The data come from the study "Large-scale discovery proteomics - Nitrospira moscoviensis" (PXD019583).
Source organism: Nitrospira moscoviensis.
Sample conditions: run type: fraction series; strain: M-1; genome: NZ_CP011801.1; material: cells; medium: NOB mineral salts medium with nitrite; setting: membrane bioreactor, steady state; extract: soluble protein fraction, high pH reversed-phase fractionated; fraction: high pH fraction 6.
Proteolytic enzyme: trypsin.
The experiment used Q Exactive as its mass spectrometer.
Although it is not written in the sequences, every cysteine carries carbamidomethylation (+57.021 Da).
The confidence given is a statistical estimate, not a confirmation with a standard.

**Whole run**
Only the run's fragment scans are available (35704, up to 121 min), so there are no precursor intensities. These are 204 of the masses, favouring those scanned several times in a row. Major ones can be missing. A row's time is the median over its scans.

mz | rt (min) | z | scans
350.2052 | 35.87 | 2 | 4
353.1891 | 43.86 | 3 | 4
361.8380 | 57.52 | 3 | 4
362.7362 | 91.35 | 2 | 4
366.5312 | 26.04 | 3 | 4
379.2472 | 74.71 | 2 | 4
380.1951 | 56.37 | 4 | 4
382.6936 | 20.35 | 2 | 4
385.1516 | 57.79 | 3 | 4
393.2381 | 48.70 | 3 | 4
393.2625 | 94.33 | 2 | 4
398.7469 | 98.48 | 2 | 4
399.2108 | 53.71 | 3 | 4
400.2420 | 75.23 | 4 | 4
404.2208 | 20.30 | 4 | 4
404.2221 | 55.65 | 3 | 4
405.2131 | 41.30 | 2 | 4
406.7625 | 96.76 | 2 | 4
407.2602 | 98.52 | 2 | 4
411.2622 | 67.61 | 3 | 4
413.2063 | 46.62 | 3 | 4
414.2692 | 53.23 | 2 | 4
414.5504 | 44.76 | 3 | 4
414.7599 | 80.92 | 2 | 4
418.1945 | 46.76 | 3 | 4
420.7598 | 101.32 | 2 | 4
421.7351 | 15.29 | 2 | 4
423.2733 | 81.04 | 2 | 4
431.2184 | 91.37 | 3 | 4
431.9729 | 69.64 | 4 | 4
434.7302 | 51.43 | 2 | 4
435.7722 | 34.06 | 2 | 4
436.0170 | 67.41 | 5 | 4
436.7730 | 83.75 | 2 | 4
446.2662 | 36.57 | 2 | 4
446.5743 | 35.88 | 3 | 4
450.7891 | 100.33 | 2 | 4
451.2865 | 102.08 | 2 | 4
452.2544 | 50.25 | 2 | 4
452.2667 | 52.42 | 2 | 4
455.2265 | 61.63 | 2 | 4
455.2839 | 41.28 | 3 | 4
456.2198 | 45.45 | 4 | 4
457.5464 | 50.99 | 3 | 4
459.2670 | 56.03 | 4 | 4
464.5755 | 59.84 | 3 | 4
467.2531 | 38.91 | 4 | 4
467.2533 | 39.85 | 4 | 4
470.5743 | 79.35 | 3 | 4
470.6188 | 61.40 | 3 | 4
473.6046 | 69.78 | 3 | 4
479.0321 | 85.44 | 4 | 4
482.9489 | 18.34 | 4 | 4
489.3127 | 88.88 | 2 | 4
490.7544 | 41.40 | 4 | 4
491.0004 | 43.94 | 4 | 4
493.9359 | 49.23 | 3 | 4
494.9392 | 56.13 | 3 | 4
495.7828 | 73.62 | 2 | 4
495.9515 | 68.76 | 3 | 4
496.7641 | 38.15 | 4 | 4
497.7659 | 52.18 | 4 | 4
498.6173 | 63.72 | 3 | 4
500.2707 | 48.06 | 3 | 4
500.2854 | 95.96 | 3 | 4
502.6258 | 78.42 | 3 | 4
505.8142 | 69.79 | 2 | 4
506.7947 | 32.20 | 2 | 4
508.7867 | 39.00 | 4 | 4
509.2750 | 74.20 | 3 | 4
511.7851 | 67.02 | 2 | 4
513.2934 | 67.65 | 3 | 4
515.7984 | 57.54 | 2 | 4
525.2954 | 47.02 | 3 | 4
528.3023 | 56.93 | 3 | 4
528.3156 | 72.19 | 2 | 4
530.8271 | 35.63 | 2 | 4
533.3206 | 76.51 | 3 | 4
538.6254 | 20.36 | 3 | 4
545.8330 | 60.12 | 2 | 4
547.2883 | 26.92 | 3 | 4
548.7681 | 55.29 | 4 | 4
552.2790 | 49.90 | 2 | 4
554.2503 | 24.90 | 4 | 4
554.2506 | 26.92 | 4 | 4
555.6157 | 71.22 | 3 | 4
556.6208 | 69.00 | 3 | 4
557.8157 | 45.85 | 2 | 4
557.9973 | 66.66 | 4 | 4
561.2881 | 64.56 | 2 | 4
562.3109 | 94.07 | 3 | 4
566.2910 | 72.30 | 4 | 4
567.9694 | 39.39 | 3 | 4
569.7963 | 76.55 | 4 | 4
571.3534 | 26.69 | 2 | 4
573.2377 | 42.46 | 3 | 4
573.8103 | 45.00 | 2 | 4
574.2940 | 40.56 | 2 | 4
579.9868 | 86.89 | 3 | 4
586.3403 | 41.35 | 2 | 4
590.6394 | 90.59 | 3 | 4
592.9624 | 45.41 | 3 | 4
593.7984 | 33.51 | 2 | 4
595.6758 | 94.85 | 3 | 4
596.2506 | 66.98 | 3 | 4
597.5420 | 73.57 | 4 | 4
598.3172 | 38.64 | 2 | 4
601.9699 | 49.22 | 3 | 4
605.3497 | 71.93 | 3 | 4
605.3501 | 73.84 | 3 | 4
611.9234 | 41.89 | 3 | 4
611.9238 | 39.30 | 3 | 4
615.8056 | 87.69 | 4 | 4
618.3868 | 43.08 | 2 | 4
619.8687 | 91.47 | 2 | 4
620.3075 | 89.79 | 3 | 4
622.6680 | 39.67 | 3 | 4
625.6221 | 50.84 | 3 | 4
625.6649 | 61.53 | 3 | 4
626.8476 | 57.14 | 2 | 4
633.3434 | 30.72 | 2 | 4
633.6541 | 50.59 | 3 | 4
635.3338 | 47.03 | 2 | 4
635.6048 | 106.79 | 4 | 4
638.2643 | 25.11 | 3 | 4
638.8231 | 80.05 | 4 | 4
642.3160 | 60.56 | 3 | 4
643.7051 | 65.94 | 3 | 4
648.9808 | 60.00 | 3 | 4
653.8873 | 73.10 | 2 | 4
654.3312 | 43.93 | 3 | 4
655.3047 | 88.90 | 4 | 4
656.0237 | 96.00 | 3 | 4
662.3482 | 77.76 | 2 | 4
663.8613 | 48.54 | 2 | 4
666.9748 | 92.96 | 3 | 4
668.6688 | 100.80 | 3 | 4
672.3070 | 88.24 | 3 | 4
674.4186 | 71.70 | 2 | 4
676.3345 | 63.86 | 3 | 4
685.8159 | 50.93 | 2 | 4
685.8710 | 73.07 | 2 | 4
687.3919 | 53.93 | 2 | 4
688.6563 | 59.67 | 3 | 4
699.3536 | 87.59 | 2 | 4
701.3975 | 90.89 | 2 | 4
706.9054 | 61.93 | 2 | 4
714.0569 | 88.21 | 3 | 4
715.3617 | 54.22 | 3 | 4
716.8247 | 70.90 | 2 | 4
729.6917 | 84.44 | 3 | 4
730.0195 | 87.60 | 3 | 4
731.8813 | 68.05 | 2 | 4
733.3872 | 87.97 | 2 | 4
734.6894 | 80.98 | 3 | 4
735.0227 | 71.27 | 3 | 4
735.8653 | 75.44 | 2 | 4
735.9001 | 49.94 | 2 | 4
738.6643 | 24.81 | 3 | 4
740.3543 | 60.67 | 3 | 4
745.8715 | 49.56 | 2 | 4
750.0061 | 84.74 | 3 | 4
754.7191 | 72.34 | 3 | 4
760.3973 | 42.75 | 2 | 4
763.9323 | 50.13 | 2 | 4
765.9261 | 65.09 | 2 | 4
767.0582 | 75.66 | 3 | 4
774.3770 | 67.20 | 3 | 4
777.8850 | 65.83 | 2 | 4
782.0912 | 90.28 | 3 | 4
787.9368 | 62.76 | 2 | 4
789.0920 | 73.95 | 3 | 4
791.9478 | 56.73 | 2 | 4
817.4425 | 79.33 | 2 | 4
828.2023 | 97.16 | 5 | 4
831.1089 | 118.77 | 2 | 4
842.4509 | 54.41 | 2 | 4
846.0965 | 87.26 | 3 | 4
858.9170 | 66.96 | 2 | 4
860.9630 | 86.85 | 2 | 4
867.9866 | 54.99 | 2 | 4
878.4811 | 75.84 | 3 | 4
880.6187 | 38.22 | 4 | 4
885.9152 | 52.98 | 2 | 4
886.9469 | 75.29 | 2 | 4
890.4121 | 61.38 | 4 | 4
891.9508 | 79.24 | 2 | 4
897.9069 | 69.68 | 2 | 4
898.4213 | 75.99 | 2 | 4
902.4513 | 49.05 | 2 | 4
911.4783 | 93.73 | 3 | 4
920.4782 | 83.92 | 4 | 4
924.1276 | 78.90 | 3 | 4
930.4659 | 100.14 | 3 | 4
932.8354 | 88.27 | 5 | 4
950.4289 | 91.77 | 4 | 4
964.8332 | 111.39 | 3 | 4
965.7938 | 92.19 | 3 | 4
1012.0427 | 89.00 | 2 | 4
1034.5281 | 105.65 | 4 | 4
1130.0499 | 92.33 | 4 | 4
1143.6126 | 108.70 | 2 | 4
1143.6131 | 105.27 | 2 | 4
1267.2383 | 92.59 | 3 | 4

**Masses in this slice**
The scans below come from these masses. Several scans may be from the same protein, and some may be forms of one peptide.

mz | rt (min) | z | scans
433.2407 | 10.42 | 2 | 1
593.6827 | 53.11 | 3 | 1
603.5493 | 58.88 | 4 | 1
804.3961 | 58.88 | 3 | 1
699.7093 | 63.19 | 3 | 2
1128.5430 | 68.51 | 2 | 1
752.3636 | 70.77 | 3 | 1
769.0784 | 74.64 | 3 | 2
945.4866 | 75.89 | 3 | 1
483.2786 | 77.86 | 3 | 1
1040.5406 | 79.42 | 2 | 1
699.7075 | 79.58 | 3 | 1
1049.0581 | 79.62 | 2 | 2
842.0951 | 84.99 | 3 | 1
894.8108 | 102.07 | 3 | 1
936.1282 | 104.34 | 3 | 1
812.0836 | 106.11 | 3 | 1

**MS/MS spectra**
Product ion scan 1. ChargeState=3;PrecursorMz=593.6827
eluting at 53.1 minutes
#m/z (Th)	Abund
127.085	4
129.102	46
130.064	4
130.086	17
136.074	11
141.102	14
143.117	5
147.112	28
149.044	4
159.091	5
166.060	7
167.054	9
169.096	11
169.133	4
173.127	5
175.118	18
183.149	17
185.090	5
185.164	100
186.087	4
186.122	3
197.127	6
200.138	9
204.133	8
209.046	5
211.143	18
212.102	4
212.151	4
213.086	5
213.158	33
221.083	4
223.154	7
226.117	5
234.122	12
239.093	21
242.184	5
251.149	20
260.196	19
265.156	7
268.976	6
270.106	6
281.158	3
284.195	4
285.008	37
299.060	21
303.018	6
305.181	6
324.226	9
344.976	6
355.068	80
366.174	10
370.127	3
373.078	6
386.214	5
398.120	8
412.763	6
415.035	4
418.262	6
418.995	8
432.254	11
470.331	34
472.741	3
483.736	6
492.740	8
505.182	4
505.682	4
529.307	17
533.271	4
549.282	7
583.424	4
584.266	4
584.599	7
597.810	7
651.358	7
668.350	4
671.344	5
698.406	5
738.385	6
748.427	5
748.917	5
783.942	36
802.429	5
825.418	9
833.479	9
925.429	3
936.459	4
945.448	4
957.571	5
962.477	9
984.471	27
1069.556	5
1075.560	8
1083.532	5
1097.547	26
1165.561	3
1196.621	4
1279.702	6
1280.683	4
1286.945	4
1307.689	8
Putative IDs:
1. IVATGRPTSPSELPLLK	0.90
From: DUF255 domain-containing protein (NITMOv2_2100, A0A0K2GD45)
Fragment matches:
  129.10 y1-H2O
  130.09 y1-NH3
  147.11 y1
  185.16 a2
  213.16 b2
  242.18 y2-H2O
  260.20 y2
  284.20 b3
  324.23 LPL internal
  386.21 ATGR internal
  470.33 y4
  748.43 y14 2+
  783.94 y15 2+
  833.48 y16 2+
  1196.62 b12

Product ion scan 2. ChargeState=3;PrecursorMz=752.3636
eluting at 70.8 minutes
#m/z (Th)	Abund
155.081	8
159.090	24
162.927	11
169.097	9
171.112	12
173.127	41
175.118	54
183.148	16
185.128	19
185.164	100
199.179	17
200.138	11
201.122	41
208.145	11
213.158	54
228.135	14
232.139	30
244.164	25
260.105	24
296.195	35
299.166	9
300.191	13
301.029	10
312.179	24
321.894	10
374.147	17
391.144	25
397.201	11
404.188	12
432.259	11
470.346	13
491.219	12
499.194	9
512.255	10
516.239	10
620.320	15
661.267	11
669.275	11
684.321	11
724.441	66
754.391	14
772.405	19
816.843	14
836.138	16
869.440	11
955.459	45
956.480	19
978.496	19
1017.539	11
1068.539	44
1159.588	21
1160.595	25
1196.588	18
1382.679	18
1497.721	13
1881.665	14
Putative IDs:
1. LVASECVNWQLSDLQAEHR	0.90
From: Uncharacterized protein (NITMOv2_3625, A0A0K2GHC7)
Fragment matches:
  159.09 imm(W)
  175.12 y1
  185.16 a2
  213.16 b2
  312.18 y2
  374.15 CVN internal
  512.26 y4
  955.46 y8
  1068.54 y9
  1196.59 y10
  1382.68 y11

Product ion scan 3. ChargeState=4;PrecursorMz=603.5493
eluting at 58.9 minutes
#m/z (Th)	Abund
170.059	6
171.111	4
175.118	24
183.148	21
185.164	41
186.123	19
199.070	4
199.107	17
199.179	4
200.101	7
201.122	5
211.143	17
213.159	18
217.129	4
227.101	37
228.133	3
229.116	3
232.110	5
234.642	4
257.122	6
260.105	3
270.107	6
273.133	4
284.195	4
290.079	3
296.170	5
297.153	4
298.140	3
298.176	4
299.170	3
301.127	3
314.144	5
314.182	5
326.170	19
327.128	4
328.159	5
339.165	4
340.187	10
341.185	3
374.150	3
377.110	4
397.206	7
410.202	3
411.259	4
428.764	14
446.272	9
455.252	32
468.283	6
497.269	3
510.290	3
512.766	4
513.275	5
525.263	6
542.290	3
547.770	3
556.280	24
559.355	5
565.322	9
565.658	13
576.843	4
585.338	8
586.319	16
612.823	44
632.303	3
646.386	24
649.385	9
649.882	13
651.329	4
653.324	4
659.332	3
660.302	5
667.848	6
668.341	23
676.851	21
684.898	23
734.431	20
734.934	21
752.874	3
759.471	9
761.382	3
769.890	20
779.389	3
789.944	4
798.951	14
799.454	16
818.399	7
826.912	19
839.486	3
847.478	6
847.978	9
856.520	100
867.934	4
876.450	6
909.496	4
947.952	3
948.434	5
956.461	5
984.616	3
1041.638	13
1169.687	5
Putative IDs:
1. LVASECVNWQLSDLQAEHRR	0.99
From: Uncharacterized protein (NITMOv2_3625, A0A0K2GHC7)
Fragment matches:
  175.12 y1
  185.16 a2
  213.16 b2
  234.64 y3 2+
  284.20 b3
  326.17 y5-NH3 2+
  374.15 CVN internal
  377.11 SEC internal
  455.25 y7 2+
  512.77 y8 2+
  547.77 y9-NH3 2+
  556.28 y9 2+
  612.82 y10 2+
  632.30 a6
  651.33 y5-NH3
  660.30 b6
  667.85 y11-H2O 2+
  668.34 y11-NH3 2+
  676.85 y11 2+
  761.38 y12-NH3 2+
  769.89 y12 2+
  779.39 y6-NH3
  818.40 y13-NH3 2+
  826.91 y13 2+
  867.93 y14-NH3 2+
  876.45 y14 2+
  909.50 y7
  947.95 y15-NH3 2+
  956.46 y15 2+
Probable second peptide in the scan: LPEVAGAQGKPLSISALR [z=3] - b2 211.14, b3 340.19, y4 446.27, b5 510.29, y5 559.36, y6 646.39, y7 759.47, y8 856.52, y9 984.62, y10 1041.64, y11 1169.69

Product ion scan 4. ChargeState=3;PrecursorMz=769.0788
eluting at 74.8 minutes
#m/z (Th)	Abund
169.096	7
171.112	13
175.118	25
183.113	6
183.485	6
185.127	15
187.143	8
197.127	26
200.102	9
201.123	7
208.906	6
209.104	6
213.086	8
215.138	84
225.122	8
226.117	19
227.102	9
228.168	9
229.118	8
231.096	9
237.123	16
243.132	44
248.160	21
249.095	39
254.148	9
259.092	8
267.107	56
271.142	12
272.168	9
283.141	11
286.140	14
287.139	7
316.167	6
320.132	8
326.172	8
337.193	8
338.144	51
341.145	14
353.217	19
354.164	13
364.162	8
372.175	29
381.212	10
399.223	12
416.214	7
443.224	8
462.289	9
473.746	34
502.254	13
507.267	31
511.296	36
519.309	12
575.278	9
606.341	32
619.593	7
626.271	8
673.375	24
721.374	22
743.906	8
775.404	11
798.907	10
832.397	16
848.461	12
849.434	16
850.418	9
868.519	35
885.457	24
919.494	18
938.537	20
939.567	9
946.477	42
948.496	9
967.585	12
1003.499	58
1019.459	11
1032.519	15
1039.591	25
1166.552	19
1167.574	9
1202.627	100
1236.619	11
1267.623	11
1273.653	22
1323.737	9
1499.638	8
Putative IDs:
1. VKEIIDAVVATYGPQDSGTITK	0.99
From: Antitoxin SocA-like Panacea domain-containing protein (NITMOv2_0917, A0A0K2G8Q2)
Fragment matches:
  228.17 b2
  248.16 y2
  283.14 GPQ internal
  286.14 DAV internal
  341.15 PQD internal
  399.22 IDAV internal
  416.21 y8-H2O 2+
  462.29 y4
  473.75 y9 2+
  502.25 y10 2+
  511.30 b10-NH3 2+
  519.31 y5
  575.28 y11-NH3 2+
  606.34 y6
  721.37 y7
  832.40 y8-NH3
  849.43 y8
  868.52 b8
  885.46 b17-NH3 2+
  946.48 y9
  967.59 b9
  1003.50 y10
  1166.55 y11
  1267.62 y12

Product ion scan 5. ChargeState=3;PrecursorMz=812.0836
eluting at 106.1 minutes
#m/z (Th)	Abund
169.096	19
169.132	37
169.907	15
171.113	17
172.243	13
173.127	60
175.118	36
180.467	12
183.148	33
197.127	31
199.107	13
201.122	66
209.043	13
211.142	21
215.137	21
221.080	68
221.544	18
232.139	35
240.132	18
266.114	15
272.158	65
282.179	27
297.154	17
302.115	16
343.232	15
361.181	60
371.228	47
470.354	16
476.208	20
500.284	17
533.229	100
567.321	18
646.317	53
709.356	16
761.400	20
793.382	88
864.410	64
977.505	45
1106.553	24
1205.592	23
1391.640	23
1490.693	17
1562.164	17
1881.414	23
Putative IDs:
1. SLAVVDFLTEGPVELAFIGDEGR	0.99
From: DUF255 domain-containing protein (NITMOv2_2100, A0A0K2GD45)
Fragment matches:
  169.13 PV-CO internal
  171.11 AV internal
  173.13 a2
  175.12 y1
  197.13 PV internal
  201.12 b2
  215.14 LT internal
  232.14 y2
  272.16 b3
  343.23 a4
  361.18 y3
  371.23 b4
  476.21 y4
  533.23 y5
  646.32 y6
  793.38 y7
  864.41 y8
  977.51 y9
  1106.55 y10

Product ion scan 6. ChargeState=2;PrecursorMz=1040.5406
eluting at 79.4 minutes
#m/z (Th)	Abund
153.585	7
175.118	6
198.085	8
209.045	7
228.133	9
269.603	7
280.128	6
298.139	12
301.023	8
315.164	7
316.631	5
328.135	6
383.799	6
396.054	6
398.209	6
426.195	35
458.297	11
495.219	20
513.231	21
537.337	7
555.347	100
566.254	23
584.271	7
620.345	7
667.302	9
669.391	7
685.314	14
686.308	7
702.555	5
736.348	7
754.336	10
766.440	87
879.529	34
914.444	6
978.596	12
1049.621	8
Putative IDs:
1. [Gln->pyro-Glu]-QSVQSATSSATAVIPNPPTIK	0.99
From: Uncharacterized protein (NITMOv2_3625, A0A0K2GHC7)
Fragment matches:
  228.13 VQ internal
  280.13 b3-H2O
  298.14 b3
  315.16 SVQ internal
  426.20 b4
  458.30 y4
  495.22 b5-H2O
  513.23 b5
  537.34 y5-H2O
  555.35 y5
  566.25 b6-H2O
  584.27 b6
  667.30 b7-H2O
  669.39 y6
  685.31 b7
  754.34 b8-H2O
  766.44 y7
  879.53 y8
  978.60 y9
  1049.62 y10

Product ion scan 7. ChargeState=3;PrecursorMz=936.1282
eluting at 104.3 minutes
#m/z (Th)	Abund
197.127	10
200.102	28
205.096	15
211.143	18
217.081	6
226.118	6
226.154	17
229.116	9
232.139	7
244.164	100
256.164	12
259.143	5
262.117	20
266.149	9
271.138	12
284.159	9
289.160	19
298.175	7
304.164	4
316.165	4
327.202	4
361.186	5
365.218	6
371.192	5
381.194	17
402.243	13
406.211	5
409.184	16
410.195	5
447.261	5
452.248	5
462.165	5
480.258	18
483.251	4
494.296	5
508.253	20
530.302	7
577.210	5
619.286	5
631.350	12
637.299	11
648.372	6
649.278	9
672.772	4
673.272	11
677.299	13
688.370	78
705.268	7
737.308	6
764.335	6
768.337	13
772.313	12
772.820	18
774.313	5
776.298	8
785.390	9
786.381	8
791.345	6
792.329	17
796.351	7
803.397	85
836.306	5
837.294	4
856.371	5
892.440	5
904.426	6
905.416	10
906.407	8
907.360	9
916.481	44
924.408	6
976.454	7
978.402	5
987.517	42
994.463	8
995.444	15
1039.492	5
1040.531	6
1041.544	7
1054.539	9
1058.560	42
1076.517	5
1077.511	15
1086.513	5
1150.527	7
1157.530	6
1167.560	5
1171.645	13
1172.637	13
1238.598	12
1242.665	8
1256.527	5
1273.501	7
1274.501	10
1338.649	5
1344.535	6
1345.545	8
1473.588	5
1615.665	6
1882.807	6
Putative IDs:
1. IPSPVSVSESALDDAVAQFKEEFDPK isolated at M+1	0.90
From: DUF255 domain-containing protein (NITMOv2_2100, A0A0K2GD45)
Fragment matches:
  211.14 b2
  226.15 y2-H2O
  244.16 y2
  298.18 b3
  494.30 b5
  764.34 y6
  892.44 y7
  1039.49 y8
  1054.54 b11
  1150.53 y9-NH3
  1167.56 y9
  1238.60 y10

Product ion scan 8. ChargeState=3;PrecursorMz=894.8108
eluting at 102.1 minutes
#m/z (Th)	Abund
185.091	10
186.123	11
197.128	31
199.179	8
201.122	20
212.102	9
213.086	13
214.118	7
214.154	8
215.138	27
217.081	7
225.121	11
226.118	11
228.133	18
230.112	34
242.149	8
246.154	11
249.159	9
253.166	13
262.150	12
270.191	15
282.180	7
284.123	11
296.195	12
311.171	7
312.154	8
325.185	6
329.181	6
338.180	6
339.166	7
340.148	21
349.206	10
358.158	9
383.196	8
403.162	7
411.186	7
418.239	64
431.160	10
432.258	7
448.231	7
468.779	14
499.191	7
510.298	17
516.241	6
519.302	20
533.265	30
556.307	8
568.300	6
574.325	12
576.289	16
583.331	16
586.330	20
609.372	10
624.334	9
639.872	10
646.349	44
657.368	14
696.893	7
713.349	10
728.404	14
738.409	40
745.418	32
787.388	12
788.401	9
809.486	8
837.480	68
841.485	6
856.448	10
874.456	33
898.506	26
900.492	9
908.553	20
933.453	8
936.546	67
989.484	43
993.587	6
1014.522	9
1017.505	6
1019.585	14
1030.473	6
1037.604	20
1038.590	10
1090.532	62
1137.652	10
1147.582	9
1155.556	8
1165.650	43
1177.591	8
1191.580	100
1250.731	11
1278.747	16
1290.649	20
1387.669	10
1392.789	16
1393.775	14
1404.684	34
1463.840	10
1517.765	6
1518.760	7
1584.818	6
Putative IDs:
1. LRPIEEVVTQLNVTTDEVLDTAAR	0.99
From: DUF255 domain-containing protein (NITMOv2_2100, A0A0K2GD45)
Fragment matches:
  186.12 NV-CO internal
  212.10 TQ-H2O internal
  214.12 NV internal
  214.15 QL-CO internal
  217.08 TD internal
  228.13 LN internal
  230.11 TQ internal
  242.15 QL internal
  246.15 y2
  253.17 b2-NH3
  270.19 b2
  311.17 VTQ-H2O internal
  329.18 VTQ internal
  340.15 EEV-H2O internal
  358.16 EEV internal
  418.24 y4
  468.78 b8 2+
  510.30 b9-H2O 2+
  516.24 y5-NH3
  519.30 b9 2+
  533.27 y5
  568.30 PIEEV internal
  574.33 b10-H2O 2+
  583.33 b10 2+
  609.37 b5
  639.87 b11 2+
  646.35 y6
  696.89 b12 2+
  738.41 b6
  745.42 y7
  809.49 a7
  837.48 b7
  856.45 y8-H2O
  874.46 y8
  908.55 a8
  936.55 b8
  989.48 y9
  1019.59 b9-H2O
  1037.60 b9
  1090.53 y10
  1137.65 a10
  1165.65 b10
  1191.58 y11
  1278.75 b11
  1290.65 y12
  1387.67 y13-NH3
  1392.79 b12
  1404.68 y13
  1517.77 y14
  1518.76 y14 isotope
Probable second peptide in the scan: VTITWDPVPDAM[Oxidation]YYNLYFQTTK [z=3] - b2 201.12, y3 349.21, y5 624.33, y8 1014.52, y9 1177.59

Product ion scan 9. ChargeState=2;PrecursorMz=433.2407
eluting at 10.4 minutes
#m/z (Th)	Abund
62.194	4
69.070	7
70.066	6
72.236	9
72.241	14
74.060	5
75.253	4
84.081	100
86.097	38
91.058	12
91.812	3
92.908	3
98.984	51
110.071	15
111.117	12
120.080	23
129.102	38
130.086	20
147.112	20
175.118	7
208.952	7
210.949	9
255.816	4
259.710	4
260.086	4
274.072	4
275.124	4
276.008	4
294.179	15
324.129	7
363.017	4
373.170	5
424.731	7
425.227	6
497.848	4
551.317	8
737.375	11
Putative IDs:
1. KADSGLFK	0.98
From: Uncharacterized protein (NITMOv2_3625, A0A0K2GHC7)
Fragment matches:
  84.08 imm(K-NH3)
  86.10 imm(L/I)
  120.08 imm(F)
  129.10 y1-H2O
  130.09 y1-NH3
  147.11 y1
  260.09 DSG internal
  294.18 y2
  373.17 DSGL internal
  424.73 prec-NH3 2+
  551.32 y5
  737.38 y7

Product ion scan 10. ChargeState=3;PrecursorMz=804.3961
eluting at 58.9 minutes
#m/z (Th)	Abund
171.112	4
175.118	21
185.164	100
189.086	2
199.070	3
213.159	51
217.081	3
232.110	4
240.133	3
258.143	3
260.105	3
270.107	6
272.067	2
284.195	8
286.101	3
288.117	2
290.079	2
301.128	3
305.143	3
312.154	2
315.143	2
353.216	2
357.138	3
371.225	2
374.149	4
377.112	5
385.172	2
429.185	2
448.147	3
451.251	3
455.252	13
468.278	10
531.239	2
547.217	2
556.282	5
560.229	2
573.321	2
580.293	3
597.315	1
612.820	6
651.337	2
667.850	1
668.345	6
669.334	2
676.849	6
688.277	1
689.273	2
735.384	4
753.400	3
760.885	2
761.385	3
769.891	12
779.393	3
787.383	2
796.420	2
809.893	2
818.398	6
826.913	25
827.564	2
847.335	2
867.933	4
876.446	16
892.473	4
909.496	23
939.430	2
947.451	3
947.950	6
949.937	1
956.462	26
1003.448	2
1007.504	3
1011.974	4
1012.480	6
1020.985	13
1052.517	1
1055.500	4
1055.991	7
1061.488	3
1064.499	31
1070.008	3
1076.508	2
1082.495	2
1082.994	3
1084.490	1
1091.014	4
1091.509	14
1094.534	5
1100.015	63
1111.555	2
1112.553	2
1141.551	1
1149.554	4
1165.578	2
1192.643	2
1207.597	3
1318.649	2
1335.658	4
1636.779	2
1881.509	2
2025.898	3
Same neutral mass as scan 3, in a different charge state and at about the same time. Recurring here: that scan's y7 2+, y9 2+, y10 2+, y11 2+, y12 2+, y13 2+, y14 2+ and y15 2+.
Putative IDs:
1. LVASECVNWQLSDLQAEHRR	0.99
From: Uncharacterized protein (NITMOv2_3625, A0A0K2GHC7)
Fragment matches:
  171.11 VA internal
  175.12 y1
  185.16 a2
  189.09 SE-CO internal
  199.07 SE-H2O internal
  213.16 b2
  217.08 SE internal
  232.11 CV-CO internal
  240.13 VAS-H2O internal
  258.14 VAS internal
  260.11 CV internal
  270.11 ASE-H2O internal
  272.07 EC-H2O internal
  284.20 b3
  288.12 ASE internal
  290.08 EC internal
  301.13 NW internal
  315.14 WQ internal
  353.22 b4-H2O
  371.23 b4
  374.15 CVN internal
  377.11 SEC internal
  429.19 NWQ internal
  448.15 ASEC internal
  451.25 y3-NH3
  455.25 y7 2+
  468.28 y3
  556.28 y9 2+
  560.23 CVNW internal
  580.29 y4-NH3
  597.32 y4
  612.82 y10 2+
  667.85 y11-H2O 2+
  668.35 y11-NH3 2+
  676.85 y11 2+
  760.89 y12-H2O 2+
  761.39 y12-NH3 2+
  769.89 y12 2+
  779.39 y6-NH3
  796.42 y6
  818.40 y13-NH3 2+
  826.91 y13 2+
  867.93 y14-NH3 2+
  876.45 y14 2+
  892.47 y7-NH3
  909.50 y7
  947.45 y15-H2O 2+
  947.95 y15-NH3 2+
  956.46 y15 2+
  1007.50 y8-NH3
  1011.97 y16-H2O 2+
  1012.48 y16-H2O 2+ isotope
  1020.99 y16 2+
  1055.50 y17-H2O 2+
  1055.99 y17-NH3 2+
  1064.50 y17 2+
  1091.01 y18-H2O 2+
  1091.51 y18-NH3 2+
  1094.53 y9-NH3
  1100.02 y18 2+
  1111.56 y9
  1112.55 y9 isotope
  1149.55 y19 2+
  1335.66 y11-NH3

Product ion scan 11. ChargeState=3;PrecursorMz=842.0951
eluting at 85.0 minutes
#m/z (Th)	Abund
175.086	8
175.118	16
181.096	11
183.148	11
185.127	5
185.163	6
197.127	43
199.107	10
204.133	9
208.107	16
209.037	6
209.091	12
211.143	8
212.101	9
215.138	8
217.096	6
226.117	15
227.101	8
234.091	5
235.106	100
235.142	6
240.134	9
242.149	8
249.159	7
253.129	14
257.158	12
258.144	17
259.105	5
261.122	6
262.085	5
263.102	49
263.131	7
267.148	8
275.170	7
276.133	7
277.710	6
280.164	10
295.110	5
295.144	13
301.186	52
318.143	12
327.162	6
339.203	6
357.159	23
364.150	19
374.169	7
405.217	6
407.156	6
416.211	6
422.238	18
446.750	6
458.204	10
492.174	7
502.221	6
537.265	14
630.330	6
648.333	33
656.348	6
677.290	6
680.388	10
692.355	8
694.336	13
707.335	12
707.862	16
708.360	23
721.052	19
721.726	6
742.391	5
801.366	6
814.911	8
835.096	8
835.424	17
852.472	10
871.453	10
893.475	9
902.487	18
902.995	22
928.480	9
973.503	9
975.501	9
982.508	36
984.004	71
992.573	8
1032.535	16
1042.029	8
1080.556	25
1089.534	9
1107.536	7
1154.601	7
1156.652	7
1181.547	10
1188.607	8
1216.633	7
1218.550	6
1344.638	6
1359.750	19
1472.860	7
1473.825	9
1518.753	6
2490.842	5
Putative IDs:
1. QPITDPQLVDQALSAAMPEANRR isolated at M+3	0.90
From: DUF255 domain-containing protein (NITMOv2_2100, A0A0K2GD45)
Fragment matches:
  175.12 y1
  208.11 b2-H2O
  209.09 b2-NH3
  226.12 b2
  339.20 b3
  422.24 b4-H2O
  537.27 b5-H2O
  707.86 y13 2+
  708.36 y13 2+ isotope
  742.39 y6
  814.91 y15 2+
  835.10 prec-H2O 3+
  835.42 prec-NH3 3+
  871.45 y16 2+
  893.48 b8
  975.50 b9-NH3
  984.00 y18 2+
  1188.61 y22-NH3 2+

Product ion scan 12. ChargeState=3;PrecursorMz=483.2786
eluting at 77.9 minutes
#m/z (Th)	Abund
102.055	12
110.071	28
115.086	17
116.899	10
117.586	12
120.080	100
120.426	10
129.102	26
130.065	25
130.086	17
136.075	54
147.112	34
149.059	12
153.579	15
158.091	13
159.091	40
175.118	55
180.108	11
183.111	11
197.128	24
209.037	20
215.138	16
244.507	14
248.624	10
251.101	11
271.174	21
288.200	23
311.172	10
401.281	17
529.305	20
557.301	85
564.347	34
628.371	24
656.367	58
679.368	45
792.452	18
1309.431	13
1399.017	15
Putative IDs:
1. RVATEVLDYILR	0.99
From: DUF255 domain-containing protein (NITMOv2_2100, A0A0K2GD45)
Fragment matches:
  102.06 imm(E)
  120.08 b2-NH3 2+
  136.08 imm(Y)
  158.09 y1-NH3
  175.12 y1
  271.17 y2-NH3
  288.20 y2
  401.28 y3
  529.31 a5
  557.30 b5
  564.35 y4
  628.37 a6
  656.37 b6
  679.37 y5
  792.45 y6

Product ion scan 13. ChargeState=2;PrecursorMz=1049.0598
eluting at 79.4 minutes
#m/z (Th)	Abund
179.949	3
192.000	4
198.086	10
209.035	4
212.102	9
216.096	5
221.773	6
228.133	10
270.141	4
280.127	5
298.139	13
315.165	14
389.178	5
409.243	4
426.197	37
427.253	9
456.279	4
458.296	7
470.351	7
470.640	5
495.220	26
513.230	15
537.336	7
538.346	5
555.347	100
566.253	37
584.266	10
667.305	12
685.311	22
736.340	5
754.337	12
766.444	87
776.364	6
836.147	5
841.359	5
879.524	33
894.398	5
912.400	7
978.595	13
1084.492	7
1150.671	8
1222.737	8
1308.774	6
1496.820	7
Compared with scan 6, this peptide measures about 17.04 Da heavier. The peaks in common include that scan's y4, y5, y7, y8 and y9.
Putative IDs:
1. QSVQSATSSATAVIPNPPTIK	0.99
From: Uncharacterized protein (NITMOv2_3625, A0A0K2GHC7)
Fragment matches:
  198.09 b2-H2O
  212.10 PN internal
  216.10 b2
  228.13 VQ internal
  298.14 b3-NH3
  315.17 b3
  409.24 PPTI internal
  426.20 b4-NH3
  458.30 y4
  513.23 b5-NH3
  537.34 y5-H2O
  555.35 y5
  584.27 b6-NH3
  685.31 b7-NH3
  766.44 y7
  879.52 y8
  978.60 y9
  1150.67 y11
  1496.82 y15

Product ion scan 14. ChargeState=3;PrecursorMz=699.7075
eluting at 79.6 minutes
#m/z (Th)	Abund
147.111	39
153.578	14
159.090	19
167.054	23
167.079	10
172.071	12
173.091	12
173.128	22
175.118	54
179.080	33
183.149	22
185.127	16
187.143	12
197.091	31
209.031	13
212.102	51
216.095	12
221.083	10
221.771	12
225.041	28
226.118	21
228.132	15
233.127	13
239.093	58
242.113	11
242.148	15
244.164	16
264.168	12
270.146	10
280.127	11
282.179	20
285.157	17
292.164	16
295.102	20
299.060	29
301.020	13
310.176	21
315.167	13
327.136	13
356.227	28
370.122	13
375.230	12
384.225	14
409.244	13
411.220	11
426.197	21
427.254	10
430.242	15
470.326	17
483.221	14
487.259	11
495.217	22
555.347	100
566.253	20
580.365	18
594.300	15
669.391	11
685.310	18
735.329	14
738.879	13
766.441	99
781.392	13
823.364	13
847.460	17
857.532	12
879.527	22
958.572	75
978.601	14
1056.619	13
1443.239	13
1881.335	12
The same neutral mass as scan 13, at another charge and at about the same time. Shared peaks include scan 13's b2, b3, y5, y7, y8 and y9.
Putative IDs:
1. QSVQSATSSATAVIPNPPTIK	0.90
From: Uncharacterized protein (NITMOv2_3625, A0A0K2GHC7)
Fragment matches:
  147.11 y1
  216.10 b2
  315.17 b3
  409.24 PPTI internal
  426.20 b4-NH3
  555.35 y5
  669.39 y6
  685.31 b7-NH3
  766.44 y7
  879.53 y8
  978.60 y9

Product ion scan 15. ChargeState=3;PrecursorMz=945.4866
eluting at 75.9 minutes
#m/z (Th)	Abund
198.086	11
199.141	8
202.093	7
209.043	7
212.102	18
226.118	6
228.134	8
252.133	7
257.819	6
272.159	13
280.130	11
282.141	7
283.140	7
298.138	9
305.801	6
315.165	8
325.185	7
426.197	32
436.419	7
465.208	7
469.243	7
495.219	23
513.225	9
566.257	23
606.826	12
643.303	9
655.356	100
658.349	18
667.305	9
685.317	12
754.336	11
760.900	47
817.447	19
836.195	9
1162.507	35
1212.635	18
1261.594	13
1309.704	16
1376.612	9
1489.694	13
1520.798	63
Compared with scan 6, the neutral mass is about 754.37 Da heavier. The peaks in common include that scan's b3, b4, b5 and b7. Shifted by that mass: that scan's y5 to 1309.70 (y12 here), y7 to 1520.80 (y14 here).
Putative IDs:
1. [Gln->pyro-Glu]-QSVQSATSSATAVIPNPPTIKDSPAVER	0.90
From: Uncharacterized protein (NITMOv2_3625, A0A0K2GHC7)
Fragment matches:
  212.10 PN internal
  228.13 VQ internal
  272.16 TAV internal
  280.13 b3-H2O
  298.14 b3
  315.17 SVQ internal
  325.19 IPN internal
  426.20 b4
  495.22 b5-H2O
  513.23 b5
  566.26 b6-H2O
  606.83 y11 2+
  655.36 y12 2+
  658.35 y6
  667.31 b7-H2O
  685.32 b7
  754.34 b8-H2O
  760.90 y14 2+
  817.45 y15 2+
  1212.64 y11
  1309.70 y12
  1520.80 y14

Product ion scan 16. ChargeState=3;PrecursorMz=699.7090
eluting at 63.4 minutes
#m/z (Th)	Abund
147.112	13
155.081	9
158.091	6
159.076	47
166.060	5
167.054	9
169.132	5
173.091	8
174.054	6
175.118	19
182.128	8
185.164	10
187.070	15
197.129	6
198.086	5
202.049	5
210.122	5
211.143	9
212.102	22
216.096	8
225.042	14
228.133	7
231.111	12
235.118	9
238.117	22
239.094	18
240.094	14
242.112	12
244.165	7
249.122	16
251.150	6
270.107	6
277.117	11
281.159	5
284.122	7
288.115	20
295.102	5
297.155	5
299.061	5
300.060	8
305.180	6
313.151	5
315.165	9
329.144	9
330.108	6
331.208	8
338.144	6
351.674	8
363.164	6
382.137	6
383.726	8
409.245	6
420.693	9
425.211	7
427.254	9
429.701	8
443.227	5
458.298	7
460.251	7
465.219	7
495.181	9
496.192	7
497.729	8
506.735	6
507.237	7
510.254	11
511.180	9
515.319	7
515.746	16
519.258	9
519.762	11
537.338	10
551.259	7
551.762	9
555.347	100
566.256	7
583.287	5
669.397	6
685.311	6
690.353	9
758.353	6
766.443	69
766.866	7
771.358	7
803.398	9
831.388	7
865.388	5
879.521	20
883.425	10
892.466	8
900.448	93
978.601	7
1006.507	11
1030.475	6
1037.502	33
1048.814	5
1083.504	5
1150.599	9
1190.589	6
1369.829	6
The same neutral mass as scan 13, at another charge, but 16 min earlier. Recurring here: scan 13's b2, b3, y4, y5, y7, y8 and y9.
Putative IDs:
1. QSVQSATSSATAVIPNPPTIK	0.99
From: Uncharacterized protein (NITMOv2_3625, A0A0K2GHC7)
Fragment matches:
  147.11 y1
  198.09 b2-H2O
  216.10 b2
  297.16 b3-H2O
  315.17 b3
  383.73 y7 2+
  409.25 PPTI internal
  425.21 b4-H2O
  443.23 b4
  458.30 y4
  537.34 y5-H2O
  555.35 y5
  583.29 b6-H2O
  669.40 y6
  685.31 b7-NH3
  766.44 y7
  771.36 b8-H2O
  879.52 y8
  978.60 y9
  1030.48 b11-H2O

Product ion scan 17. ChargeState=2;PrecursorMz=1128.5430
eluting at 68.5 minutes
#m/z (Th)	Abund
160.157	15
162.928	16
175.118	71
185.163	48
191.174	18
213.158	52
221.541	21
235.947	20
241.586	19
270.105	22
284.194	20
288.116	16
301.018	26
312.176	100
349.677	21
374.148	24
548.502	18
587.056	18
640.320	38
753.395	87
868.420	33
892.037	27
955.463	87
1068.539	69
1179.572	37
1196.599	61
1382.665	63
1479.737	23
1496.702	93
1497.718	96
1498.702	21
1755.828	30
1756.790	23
Putative IDs:
1. LVASECVNWQLSDLQAEHR isolated at M+1	0.98
From: Uncharacterized protein (NITMOv2_3625, A0A0K2GHC7)
Fragment matches:
  175.12 y1
  185.16 a2
  213.16 b2
  270.11 ASE-H2O internal
  284.19 b3
  288.12 ASE internal
  312.18 y2
  374.15 CVN internal
  640.32 y5
  753.40 y6
  868.42 y7
  955.46 y8
  1068.54 y9
  1179.57 y10-NH3
  1196.60 y10
  1382.67 y11
  1496.70 y12
  1497.72 y12 isotope
  1755.83 y14

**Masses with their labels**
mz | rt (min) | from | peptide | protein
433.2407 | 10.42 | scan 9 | KADSGLFK | Uncharacterized protein (A0A0K2GHC7)
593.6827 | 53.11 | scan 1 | IVATGRPTSPSELPLLK | DUF255 domain-containing protein (A0A0K2GD45)
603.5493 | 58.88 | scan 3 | LVASECVNWQLSDLQAEHRR | Uncharacterized protein (A0A0K2GHC7)
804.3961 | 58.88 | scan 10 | LVASECVNWQLSDLQAEHRR | Uncharacterized protein (A0A0K2GHC7)
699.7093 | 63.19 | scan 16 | QSVQSATSSATAVIPNPPTIK | Uncharacterized protein (A0A0K2GHC7)
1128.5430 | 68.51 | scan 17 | LVASECVNWQLSDLQAEHR isolated at M+1 | Uncharacterized protein (A0A0K2GHC7)
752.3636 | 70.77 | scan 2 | LVASECVNWQLSDLQAEHR | Uncharacterized protein (A0A0K2GHC7)
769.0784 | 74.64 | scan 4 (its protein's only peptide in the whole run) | VKEIIDAVVATYGPQDSGTITK | Antitoxin SocA-like Panacea domain-containing protein (A0A0K2G8Q2) (rests on one peptide)
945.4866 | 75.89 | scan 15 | [Gln->pyro-Glu]-QSVQSATSSATAVIPNPPTIKDSPAVER | Uncharacterized protein (A0A0K2GHC7)
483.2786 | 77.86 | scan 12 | RVATEVLDYILR | DUF255 domain-containing protein (A0A0K2GD45)
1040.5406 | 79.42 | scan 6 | [Gln->pyro-Glu]-QSVQSATSSATAVIPNPPTIK | Uncharacterized protein (A0A0K2GHC7)
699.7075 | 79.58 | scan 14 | QSVQSATSSATAVIPNPPTIK | Uncharacterized protein (A0A0K2GHC7)
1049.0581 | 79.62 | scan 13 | QSVQSATSSATAVIPNPPTIK | Uncharacterized protein (A0A0K2GHC7)
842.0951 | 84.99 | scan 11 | QPITDPQLVDQALSAAMPEANRR isolated at M+3 | DUF255 domain-containing protein (A0A0K2GD45)
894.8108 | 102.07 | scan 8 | LRPIEEVVTQLNVTTDEVLDTAAR | DUF255 domain-containing protein (A0A0K2GD45)
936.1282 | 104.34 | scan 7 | IPSPVSVSESALDDAVAQFKEEFDPK isolated at M+1 | DUF255 domain-containing protein (A0A0K2GD45)
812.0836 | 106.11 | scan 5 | SLAVVDFLTEGPVELAFIGDEGR | DUF255 domain-containing protein (A0A0K2GD45)

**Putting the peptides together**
- Scans 1, 5, 7, 8, 11 and 12: 6 peptides of DUF255 domain-containing protein (NITMOv2_2100, A0A0K2GD45). These scans cover residues 176-201, 298-309, 375-398, 595-617, 636-652 and 673-695 of its 1224 residues.
- Scans 2, 3, 6, 9, 10, 13, 14, 15, 16 and 17: 5 peptides of Uncharacterized protein (NITMOv2_3625, A0A0K2GHC7). These scans cover residues 19-46, 118-137 and 246-253 of its 337 residues.